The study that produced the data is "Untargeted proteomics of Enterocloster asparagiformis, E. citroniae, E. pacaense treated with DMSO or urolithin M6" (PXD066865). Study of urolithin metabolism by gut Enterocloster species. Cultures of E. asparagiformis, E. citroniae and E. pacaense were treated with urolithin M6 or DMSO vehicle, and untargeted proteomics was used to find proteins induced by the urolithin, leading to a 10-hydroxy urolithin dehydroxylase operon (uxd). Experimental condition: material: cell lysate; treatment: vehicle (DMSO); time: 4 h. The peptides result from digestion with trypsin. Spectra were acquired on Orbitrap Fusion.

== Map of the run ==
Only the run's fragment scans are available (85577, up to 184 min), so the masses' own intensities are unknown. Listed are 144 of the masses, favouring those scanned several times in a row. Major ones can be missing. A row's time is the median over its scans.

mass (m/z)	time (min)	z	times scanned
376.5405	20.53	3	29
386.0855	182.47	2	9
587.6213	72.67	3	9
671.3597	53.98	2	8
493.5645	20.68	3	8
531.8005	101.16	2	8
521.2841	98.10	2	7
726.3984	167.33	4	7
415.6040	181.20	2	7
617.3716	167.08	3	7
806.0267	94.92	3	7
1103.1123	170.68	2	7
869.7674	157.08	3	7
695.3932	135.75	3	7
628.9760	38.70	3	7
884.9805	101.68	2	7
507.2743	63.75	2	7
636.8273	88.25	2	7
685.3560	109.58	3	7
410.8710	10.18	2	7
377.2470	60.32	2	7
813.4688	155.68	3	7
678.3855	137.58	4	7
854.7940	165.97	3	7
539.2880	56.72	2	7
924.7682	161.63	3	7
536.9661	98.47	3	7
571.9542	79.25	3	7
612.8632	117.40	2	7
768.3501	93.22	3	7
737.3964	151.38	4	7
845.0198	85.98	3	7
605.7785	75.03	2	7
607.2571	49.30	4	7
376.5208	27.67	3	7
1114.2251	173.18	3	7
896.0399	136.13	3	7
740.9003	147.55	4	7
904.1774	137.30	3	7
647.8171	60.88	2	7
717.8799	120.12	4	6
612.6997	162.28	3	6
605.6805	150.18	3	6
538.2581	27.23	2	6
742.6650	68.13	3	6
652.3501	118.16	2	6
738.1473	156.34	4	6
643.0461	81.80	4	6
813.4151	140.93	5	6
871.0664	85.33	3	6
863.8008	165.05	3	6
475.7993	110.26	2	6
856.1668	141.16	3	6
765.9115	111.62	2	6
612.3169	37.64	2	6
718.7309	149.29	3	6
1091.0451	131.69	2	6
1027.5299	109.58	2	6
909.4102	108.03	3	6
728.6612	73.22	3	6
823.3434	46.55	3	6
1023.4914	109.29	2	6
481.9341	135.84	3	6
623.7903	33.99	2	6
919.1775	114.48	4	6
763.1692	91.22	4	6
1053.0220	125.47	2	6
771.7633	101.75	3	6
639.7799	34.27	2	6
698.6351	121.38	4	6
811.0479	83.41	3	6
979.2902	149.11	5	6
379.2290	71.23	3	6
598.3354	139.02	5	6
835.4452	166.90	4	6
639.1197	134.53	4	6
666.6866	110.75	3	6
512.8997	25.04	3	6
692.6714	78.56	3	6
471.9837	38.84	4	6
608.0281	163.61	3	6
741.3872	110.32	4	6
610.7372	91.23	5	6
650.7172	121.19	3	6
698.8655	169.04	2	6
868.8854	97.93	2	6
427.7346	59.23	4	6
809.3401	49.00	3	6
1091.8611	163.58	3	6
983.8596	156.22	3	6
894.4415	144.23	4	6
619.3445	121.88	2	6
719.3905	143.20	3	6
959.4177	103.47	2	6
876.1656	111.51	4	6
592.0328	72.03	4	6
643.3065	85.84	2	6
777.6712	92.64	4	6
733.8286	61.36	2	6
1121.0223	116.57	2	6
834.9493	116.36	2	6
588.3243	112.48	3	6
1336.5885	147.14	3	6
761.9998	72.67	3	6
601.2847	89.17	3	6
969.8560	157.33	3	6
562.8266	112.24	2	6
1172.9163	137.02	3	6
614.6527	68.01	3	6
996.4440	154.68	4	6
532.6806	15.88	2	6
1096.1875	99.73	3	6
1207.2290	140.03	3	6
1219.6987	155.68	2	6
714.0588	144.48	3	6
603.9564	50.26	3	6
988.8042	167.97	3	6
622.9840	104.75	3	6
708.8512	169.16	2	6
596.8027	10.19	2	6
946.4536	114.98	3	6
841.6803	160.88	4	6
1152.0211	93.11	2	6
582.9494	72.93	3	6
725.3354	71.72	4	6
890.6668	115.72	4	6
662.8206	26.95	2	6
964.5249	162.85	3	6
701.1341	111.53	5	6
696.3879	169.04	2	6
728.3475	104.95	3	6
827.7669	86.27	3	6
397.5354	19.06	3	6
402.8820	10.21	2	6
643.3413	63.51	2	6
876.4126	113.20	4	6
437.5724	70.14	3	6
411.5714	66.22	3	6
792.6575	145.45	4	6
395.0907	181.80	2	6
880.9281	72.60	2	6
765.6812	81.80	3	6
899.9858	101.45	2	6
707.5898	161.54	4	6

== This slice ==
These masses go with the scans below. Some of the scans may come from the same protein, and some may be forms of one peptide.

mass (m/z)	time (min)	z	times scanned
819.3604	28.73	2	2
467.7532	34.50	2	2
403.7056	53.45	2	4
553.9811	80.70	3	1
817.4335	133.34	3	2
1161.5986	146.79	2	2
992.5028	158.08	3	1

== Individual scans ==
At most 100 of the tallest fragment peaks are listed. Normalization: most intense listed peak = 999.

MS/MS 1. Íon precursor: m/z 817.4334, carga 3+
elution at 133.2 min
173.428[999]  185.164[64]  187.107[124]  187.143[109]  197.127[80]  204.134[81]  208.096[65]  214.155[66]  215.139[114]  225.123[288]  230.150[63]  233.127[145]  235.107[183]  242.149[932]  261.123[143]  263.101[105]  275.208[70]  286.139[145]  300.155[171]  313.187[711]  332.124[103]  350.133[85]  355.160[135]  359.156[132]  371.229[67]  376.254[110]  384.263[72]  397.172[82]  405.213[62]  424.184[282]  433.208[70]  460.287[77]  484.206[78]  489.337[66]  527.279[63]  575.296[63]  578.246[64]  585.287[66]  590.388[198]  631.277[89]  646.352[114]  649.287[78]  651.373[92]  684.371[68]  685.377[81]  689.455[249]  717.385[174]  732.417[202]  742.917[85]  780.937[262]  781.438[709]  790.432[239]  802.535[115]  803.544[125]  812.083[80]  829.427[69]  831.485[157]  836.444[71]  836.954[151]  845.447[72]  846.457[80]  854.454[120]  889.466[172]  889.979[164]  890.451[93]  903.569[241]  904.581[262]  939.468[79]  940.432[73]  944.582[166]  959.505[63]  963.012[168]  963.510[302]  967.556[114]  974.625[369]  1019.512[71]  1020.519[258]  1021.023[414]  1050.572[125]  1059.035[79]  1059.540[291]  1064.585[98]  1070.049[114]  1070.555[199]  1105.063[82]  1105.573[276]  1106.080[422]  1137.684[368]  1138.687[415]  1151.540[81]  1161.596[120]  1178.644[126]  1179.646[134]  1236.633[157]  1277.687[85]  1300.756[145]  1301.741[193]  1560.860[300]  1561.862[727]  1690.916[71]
Candidate: LQAVDFSEPYYYATIVTLTKK
Conf.: very strong
Peaks accounted for:
  242.149 b2
  313.187 b3
  1138.687 y10 isotope
  974.625 y9
  1137.684 y10
  1560.860 y13
  225.123 b2-NH3
  424.184 int PYY
  780.937 y13^2
  689.455 y6
  732.417 y12^2
  590.388 y5
  836.954 y14-NH3^2
  286.139 int AVD
  1300.756 y11
  802.535 y7
  376.254 y3
  332.124 int DFS-H2O
  350.133 int DFS
  1105.063 y19^2
  845.447 y14^2
  836.444 y14-H2O^2
  275.208 y2
  433.208 int AVDF
  214.155 a2
  489.337 y4
  527.279 b5

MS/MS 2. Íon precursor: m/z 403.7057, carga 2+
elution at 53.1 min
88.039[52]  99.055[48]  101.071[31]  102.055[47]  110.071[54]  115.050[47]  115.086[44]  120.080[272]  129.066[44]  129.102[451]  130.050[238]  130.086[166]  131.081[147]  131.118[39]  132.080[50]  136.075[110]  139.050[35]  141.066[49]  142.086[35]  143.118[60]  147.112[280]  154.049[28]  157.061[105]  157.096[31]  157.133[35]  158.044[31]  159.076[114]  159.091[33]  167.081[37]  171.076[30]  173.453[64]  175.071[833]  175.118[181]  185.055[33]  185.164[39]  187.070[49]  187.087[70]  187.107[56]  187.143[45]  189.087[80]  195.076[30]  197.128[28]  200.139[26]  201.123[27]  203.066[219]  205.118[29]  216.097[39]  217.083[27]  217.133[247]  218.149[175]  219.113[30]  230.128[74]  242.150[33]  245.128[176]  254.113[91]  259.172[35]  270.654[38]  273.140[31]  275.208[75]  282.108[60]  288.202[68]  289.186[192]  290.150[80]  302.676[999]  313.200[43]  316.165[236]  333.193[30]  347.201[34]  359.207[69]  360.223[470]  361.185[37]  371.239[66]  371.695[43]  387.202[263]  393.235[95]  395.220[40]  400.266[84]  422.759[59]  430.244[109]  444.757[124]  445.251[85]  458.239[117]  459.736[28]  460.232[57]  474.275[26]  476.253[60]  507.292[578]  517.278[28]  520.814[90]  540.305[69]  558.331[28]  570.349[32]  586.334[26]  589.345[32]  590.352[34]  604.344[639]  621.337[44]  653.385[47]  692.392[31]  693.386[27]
Candidate: DSPFAAAK
Conf.: very strong
Peaks accounted for:
  302.676 y6^2
  175.071 a2
  604.344 y6
  507.292 y5
  360.223 y4
  129.102 y1-H2O
  147.112 y1
  120.080 Imm-F
  387.202 int PFAA
  217.133 int PF-CO
  316.165 int PFA
  203.066 b2
  289.186 y3
  245.128 int PF
  218.149 y2
  130.086 y1-NH3
  458.239 int PFAAA
  290.150 int FAA
  282.108 b3-H2O
  88.039 a1
  361.185 int FAAA
  185.055 b2-H2O
  219.113 int FA
  201.123 y2-NH3
  200.139 y2-H2O

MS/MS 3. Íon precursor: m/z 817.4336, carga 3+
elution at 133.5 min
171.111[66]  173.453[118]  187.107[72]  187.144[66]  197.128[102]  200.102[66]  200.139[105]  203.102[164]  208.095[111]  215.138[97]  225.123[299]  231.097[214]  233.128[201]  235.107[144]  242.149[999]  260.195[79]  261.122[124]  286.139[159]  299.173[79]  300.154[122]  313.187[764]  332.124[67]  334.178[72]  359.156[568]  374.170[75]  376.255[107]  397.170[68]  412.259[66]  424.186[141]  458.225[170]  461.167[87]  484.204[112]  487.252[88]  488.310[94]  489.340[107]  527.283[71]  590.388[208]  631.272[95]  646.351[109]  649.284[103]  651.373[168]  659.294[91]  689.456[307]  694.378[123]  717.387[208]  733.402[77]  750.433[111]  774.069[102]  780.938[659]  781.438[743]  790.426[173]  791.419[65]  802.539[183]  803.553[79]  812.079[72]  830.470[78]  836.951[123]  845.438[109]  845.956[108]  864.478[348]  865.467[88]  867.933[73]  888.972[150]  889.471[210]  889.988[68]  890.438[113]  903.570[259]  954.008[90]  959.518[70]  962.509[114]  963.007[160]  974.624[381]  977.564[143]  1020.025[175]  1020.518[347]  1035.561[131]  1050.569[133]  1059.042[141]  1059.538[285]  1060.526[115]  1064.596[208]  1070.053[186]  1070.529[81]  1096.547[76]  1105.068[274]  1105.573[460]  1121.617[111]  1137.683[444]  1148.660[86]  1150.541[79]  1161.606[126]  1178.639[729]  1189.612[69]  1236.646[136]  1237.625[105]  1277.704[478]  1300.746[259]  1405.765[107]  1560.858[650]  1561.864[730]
The same precursor as scan 1 and at about the same time. Shared peaks include scan 1's y6, y7, y9, y10, y11, y13, y13^2 and y19^2.
Candidate: LQAVDFSEPYYYATIVTLTKK
Conf.: very strong
Peaks accounted for:
  242.149 b2
  313.187 b3
  781.438 y13^2 isotope
  1561.864 y13 isotope
  780.938 y13^2
  1560.858 y13
  1105.573 y19^2 isotope
  1137.683 y10
  974.624 y9
  1020.518 y17^2 isotope
  689.456 y6
  225.123 b2-NH3
  1105.068 y19^2
  1300.746 y11
  889.471 y15^2 isotope
  590.388 y5
  802.539 y7
  1020.025 y17^2
  963.007 y16^2 isotope
  286.139 int AVD
  888.972 y15^2
  424.186 int PYY
  836.951 y14-NH3^2
  962.509 y16^2
  489.340 y4
  376.255 y3
  1150.541 b10
  299.173 int QAV
  527.283 b5
  412.259 b4

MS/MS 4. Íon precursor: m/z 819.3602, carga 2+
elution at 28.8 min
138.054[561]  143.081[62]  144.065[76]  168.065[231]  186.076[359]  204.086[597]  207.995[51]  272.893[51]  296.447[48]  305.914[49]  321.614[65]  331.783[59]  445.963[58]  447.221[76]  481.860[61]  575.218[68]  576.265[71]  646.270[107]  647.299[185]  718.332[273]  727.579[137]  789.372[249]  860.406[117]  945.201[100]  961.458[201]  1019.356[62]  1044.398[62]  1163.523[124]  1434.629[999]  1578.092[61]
Candidate: AAESDTAAAAENGEK plus O-linked sugar of composition HexNAc1 (+203.079 Da), site not determined
Conf.: strong
Peaks accounted for:
  1434.629 Y0
  204.086 HexNAc oxonium
  138.054 HexNAc fragment oxonium
  186.076 HexNAc-H2O oxonium
  718.332 y7
  789.372 y8
  168.065 HexNAc-2H2O oxonium
  961.458 y10
  647.299 y6
  1163.523 y12
  860.406 y9
  646.270 b7
  144.065 HexNAc fragment oxonium
  447.221 y4
  576.265 y5
  143.081 b2

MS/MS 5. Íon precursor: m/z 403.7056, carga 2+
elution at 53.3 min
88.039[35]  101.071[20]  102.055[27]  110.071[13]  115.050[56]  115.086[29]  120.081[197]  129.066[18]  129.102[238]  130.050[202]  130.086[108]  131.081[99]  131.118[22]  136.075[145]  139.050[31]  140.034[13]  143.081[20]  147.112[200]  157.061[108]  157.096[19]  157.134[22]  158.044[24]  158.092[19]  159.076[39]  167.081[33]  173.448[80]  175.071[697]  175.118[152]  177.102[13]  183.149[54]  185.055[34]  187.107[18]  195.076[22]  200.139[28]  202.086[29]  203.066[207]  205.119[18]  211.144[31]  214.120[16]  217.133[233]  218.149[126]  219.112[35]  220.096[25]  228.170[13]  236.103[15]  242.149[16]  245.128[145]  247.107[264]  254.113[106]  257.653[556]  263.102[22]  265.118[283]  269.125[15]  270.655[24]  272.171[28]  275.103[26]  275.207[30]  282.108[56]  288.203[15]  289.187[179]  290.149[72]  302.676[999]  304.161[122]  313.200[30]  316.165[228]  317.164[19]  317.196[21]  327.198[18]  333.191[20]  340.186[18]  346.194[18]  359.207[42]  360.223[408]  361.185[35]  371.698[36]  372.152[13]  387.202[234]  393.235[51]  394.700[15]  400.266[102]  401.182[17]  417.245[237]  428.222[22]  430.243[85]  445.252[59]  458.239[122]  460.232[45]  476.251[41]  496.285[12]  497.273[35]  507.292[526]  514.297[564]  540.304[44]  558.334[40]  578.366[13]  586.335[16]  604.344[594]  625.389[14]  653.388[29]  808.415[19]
The same precursor as scan 2 and at about the same time. Shared peaks include scan 2's b2, y1, y2, y3, y4, y5, y6 and y6^2.
Candidate: DSPFAAAK
Conf.: very strong
Peaks accounted for:
  302.676 y6^2
  175.071 a2
  604.344 y6
  507.292 y5
  360.223 y4
  129.102 y1-H2O
  387.202 int PFAA
  217.133 int PF-CO
  316.165 int PFA
  203.066 b2
  147.112 y1
  120.081 Imm-F
  289.187 y3
  245.128 int PF
  218.149 y2
  458.239 int PFAAA
  130.086 y1-NH3
  290.149 int FAA
  282.108 b3-H2O
  219.112 int FA
  88.039 a1
  361.185 int FAAA
  185.055 b2-H2O
  115.086 int AA-CO
  200.139 y2-H2O
  143.081 int AA
  346.194 y7^2
  214.120 int AAA
  394.700 prec-H2O^2

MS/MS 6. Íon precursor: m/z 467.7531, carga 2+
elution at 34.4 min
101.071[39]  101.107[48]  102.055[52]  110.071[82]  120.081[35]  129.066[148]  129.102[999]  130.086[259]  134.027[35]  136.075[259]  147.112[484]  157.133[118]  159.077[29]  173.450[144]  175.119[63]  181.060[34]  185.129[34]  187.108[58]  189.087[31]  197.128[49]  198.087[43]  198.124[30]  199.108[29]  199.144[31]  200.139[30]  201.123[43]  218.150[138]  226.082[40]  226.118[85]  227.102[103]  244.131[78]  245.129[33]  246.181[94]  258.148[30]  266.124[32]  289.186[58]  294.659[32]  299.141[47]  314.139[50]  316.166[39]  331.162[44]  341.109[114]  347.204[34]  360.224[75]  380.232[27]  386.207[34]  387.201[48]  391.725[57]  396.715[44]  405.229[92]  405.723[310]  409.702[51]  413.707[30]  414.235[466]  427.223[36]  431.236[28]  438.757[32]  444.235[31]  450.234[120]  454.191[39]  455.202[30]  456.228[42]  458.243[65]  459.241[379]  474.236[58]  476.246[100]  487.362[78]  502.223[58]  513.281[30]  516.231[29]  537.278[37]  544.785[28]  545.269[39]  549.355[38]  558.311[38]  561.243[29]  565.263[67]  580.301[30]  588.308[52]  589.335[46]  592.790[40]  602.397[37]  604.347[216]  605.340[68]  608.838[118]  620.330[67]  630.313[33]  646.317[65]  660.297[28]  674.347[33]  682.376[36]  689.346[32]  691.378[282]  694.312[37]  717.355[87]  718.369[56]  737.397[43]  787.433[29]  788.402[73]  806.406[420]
Relative to scan 2, this peptide measures about 128.09 Da heavier. Recurring here: that scan's y1, y2, y3, y4 and y6. Moved by the same mass: scan 2's b2 to 331.162 (b3 here).
Candidate: KDSPFAAAK
Conf.: very strong
Peaks accounted for:
  129.102 y1-H2O
  147.112 y1
  806.406 y8
  459.241 prec-NH3^2
  691.378 y7
  130.086 y1-NH3
  604.347 y6
  218.150 y2
  227.102 b2-NH3
  717.355 b7
  226.118 b2-H2O
  244.131 b2
  360.224 y4
  788.402 b8
  458.243 int PFAAA
  646.317 b6
  289.186 y3
  314.139 b3-NH3
  101.107 a1
  387.201 int PFAA
  331.162 b3
  201.123 y2-NH3
  316.166 int PFA
  120.081 Imm-F
  674.347 y7-NH3
  200.139 y2-H2O

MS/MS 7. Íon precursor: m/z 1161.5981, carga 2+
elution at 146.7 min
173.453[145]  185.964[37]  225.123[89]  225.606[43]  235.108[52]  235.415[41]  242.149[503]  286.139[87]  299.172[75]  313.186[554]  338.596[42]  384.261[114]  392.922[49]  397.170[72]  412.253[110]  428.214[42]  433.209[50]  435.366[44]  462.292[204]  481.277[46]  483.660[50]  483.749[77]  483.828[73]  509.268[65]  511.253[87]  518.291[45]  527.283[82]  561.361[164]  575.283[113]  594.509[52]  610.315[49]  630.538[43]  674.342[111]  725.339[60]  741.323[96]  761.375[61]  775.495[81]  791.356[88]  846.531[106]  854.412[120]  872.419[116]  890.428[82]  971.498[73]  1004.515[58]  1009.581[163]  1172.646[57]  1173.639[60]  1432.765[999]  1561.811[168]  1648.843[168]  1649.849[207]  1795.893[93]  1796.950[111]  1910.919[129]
Relative to scan 1, the neutral mass is about 128.10 Da lighter. Recurring here: scan 1's b2, b3 and b5. Shifted by that mass: that scan's y5 to 462.292 (y4 here), y6 to 561.361 (y5 here), y9 to 846.531 (y8 here), y10 to 1009.581 (y9 here), y11 to 1172.646 (y10 here).
Candidate: LQAVDFSEPYYYATIVTLTK
Conf.: very strong
Peaks accounted for:
  1432.765 y12
  313.186 b3
  242.149 b2
  1649.849 y14 isotope
  462.292 y4
  1561.811 y13
  1648.843 y14
  561.361 y5
  1009.581 y9
  1910.919 y16
  872.419 b8-H2O
  384.261 a4
  674.342 b6
  412.253 b4
  846.531 y8
  1795.893 y15
  225.123 b2-NH3
  286.139 int AVD
  890.428 b8
  527.283 b5
  775.495 y7
  299.172 int QAV
  509.268 b5-H2O
  761.375 b7
  1172.646 y10
  235.108 int FS
  433.209 int AVDF

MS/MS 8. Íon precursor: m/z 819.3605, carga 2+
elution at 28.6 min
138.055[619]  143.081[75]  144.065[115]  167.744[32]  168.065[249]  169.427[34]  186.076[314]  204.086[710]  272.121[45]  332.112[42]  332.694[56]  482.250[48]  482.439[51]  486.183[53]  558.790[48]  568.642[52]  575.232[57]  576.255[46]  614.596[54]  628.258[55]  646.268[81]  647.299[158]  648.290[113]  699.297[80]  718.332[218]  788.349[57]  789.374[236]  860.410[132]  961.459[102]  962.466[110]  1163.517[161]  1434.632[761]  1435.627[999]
Candidate: AAESDTAAAAENGEK, carrying O-linked sugar of composition HexNAc1 (+203.079 Da) at an undetermined site
Conf.: strong
Peaks accounted for:
  1435.627 Y0 isotope
  1434.632 Y0
  204.086 HexNAc oxonium
  138.055 HexNAc fragment oxonium
  186.076 HexNAc-H2O oxonium
  168.065 HexNAc-2H2O oxonium
  789.374 y8
  718.332 y7
  1163.517 y12
  647.299 y6
  860.410 y9
  144.065 HexNAc fragment oxonium
  962.466 y10 isotope
  961.459 y10
  646.268 b7
  699.297 b8-H2O
  143.081 b2
  575.232 b6
  788.349 b9
  628.258 b7-H2O
  576.255 y5
  272.121 b3

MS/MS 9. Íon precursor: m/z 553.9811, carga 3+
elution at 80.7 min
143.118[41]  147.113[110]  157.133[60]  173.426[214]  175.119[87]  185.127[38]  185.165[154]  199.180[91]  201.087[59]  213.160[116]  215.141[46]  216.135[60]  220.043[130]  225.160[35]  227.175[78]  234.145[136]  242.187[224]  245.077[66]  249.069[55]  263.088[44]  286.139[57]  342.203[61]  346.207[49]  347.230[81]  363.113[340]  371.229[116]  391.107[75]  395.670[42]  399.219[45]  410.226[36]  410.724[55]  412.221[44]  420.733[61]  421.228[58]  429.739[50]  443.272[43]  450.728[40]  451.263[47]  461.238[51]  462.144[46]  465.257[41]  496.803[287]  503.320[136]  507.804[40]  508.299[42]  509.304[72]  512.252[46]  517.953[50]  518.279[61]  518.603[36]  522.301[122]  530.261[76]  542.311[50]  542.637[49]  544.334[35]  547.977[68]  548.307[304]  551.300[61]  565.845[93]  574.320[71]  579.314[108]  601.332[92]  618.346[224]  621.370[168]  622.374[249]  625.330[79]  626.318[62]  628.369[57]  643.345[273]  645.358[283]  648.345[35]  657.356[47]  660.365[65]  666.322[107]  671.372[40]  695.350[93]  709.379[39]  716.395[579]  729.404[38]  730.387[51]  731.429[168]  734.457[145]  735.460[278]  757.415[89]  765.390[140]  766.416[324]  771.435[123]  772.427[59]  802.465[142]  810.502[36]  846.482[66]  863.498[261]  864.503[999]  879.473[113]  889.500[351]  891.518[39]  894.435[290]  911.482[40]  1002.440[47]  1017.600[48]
Candidate: KGNTELKSAIDGVLSK
Conf.: very strong
Peaks accounted for:
  889.500 y9
  766.416 y15^2
  548.307 prec-NH3^3
  643.345 b6
  618.346 y6
  621.370 y12-H2O^2
  731.429 y7
  802.465 y8
  234.145 y2
  503.320 y5
  771.435 b7
  147.113 y1
  579.314 b11^2
  565.845 y11^2
  757.415 b15^2
  347.230 y3
  625.330 b6-H2O
  530.261 b5
  509.304 y10^2
  547.977 prec-H2O^3
  626.318 b6-NH3
  420.733 b8-H2O^2
  216.135 y2-H2O
  421.228 b8-NH3^2
  286.139 int IDG
  429.739 b8^2
  1017.600 y10
  657.356 b13^2
  215.141 y4-NH3^2
  512.252 b5-H2O
  465.257 b9^2
  911.482 b9-H2O
  729.404 y14-NH3^2
  648.345 b13-H2O^2
Likely also present: LKEIVAYLR (2+), giving y1 175.119, b2 242.187, b3 371.229, y4 522.301, y6 734.457, y7 863.498

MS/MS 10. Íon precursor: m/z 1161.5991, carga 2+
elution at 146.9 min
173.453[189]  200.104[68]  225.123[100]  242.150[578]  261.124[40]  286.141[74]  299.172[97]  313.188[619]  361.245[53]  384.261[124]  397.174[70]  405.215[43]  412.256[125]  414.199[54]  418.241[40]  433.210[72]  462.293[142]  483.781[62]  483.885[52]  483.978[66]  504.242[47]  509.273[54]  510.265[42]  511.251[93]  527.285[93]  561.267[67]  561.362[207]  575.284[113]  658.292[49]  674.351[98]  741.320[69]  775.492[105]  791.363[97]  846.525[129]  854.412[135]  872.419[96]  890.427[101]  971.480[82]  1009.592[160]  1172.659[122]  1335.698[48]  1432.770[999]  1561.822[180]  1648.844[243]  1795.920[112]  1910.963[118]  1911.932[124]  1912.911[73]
Same precursor as scan 7 and at about the same time. Shared peaks include scan 7's y7, y8, y9, y10, y12, y13, y14 and y15.
Candidate: LQAVDFSEPYYYATIVTLTK
Conf.: very strong
Peaks accounted for:
  1432.770 y12
  313.188 b3
  242.150 b2
  1648.844 y14
  561.362 y5
  1561.822 y13
  1009.592 y9
  462.293 y4
  846.525 y8
  412.256 b4
  384.261 a4
  1172.659 y10
  1910.963 y16
  1795.920 y15
  775.492 y7
  890.427 b8
  225.123 b2-NH3
  674.351 b6
  299.172 int QAV
  872.419 b8-H2O
  527.285 b5
  286.141 int AVD
  433.210 int AVDF
  200.104 int QA
  509.273 b5-H2O
  414.199 int QAVD
  361.245 y3
  658.292 int PYYYA
  261.124 int PY

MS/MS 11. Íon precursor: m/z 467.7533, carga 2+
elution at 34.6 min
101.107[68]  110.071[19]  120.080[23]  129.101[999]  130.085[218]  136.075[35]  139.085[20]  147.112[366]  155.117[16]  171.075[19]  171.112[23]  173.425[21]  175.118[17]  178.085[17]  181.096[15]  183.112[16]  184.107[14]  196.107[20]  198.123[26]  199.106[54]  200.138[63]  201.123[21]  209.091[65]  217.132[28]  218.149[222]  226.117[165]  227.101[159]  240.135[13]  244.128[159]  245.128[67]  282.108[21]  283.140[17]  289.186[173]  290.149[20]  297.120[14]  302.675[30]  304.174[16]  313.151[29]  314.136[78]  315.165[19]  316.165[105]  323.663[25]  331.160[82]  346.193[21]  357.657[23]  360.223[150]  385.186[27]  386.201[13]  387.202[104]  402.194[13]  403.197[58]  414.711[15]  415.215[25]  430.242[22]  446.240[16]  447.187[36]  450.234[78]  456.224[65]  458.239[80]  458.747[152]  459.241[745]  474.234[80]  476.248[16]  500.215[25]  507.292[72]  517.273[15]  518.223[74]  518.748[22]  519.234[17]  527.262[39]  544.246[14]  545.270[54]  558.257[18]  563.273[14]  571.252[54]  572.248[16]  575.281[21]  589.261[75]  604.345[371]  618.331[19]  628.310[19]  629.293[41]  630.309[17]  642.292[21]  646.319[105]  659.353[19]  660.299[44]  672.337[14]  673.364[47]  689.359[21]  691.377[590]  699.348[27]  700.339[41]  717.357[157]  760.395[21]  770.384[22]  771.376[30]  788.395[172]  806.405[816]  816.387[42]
The same precursor as scan 6 and at about the same time. Recurring here: scan 6's b8, y1, y2, y3, y4, y6, y7 and y8.
Candidate: KDSPFAAAK
Conf.: very strong
Peaks accounted for:
  129.101 y1-H2O
  806.405 y8
  459.241 prec-NH3^2
  691.377 y7
  604.345 y6
  147.112 y1
  218.149 y2
  130.085 y1-NH3
  289.186 y3
  788.395 b8
  226.117 b2-H2O
  227.101 b2-NH3
  244.128 b2
  717.357 b7
  458.747 prec-H2O^2
  360.223 y4
  646.319 b6
  316.165 int PFA
  387.202 int PFAA
  331.160 b3
  458.239 int PFAAA
  314.136 b3-NH3
  507.292 y5
  101.107 a1
  245.128 int PF
  200.138 y2-H2O
  403.197 int SPFA
  673.364 y7-H2O
  629.293 b6-NH3
  447.187 int DSPF
  302.675 y6^2
  313.151 b3-H2O
  217.132 int PF-CO
  699.348 b7-H2O
  323.663 b6^2
  120.080 Imm-F
  770.384 b8-H2O
  689.359 a7
  201.123 y2-NH3
  575.281 b5
  346.193 y7^2
  760.395 a8
  290.149 int FAA
  628.310 b6-H2O
  558.257 b5-NH3

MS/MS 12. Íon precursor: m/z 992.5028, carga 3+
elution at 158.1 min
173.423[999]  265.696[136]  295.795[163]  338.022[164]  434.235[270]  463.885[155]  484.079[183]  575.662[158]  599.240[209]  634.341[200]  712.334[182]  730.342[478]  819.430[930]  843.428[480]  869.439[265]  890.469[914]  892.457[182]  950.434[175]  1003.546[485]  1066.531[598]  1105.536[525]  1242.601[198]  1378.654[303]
Candidate: LDWDSLIPAVTTGQVDC[+58.0055]VIAGQSITSAR as its M+1 isotope
Conf.: strong
Peaks accounted for:
  819.430 y8
  890.469 y9
  1066.531 y21^2
  1003.546 y10
  843.428 b7
  730.342 b6
  1378.654 y13
  434.235 y4
  599.240 b5-H2O
  634.341 y6
  712.334 b6-H2O

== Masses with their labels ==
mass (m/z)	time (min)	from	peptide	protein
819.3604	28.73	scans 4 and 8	AAESDTAAAAENGEK and O-linked sugar of composition HexNAc1 (+203.079 Da), position not fixed by the fragments	ABC transporter, substrate-binding protein, family 3 (C0CXC9)
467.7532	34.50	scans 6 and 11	KDSPFAAAK	ABC transporter, substrate-binding protein, family 3 (C0CXC9)
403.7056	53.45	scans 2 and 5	DSPFAAAK	ABC transporter, substrate-binding protein, family 3 (C0CXC9)
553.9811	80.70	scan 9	KGNTELKSAIDGVLSK	ABC transporter, substrate-binding protein, family 3 (C0CXC9)
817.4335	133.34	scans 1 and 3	LQAVDFSEPYYYATIVTLTKK	ABC transporter, substrate-binding protein, family 3 (C0CXC9)
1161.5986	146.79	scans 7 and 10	LQAVDFSEPYYYATIVTLTK	ABC transporter, substrate-binding protein, family 3 (C0CXC9)
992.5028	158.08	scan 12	LDWDSLIPAVTTGQVDC[+58.0055]VIAGQSITSAR as its M+1 isotope	ABC transporter, substrate-binding protein, family 3 (C0CXC9)

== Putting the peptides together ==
- Scans 1, 2, 3, 4, 5, 6, 7, 8, 9, 10, 11 and 12: 7 peptides of ABC transporter, substrate-binding protein, family 3 (CLOSTASPAR_01650, C0CXC9, [Clostridium] asparagiforme). These scans cover residues 55-69, 128-184 and 281-296 of its 318 residues.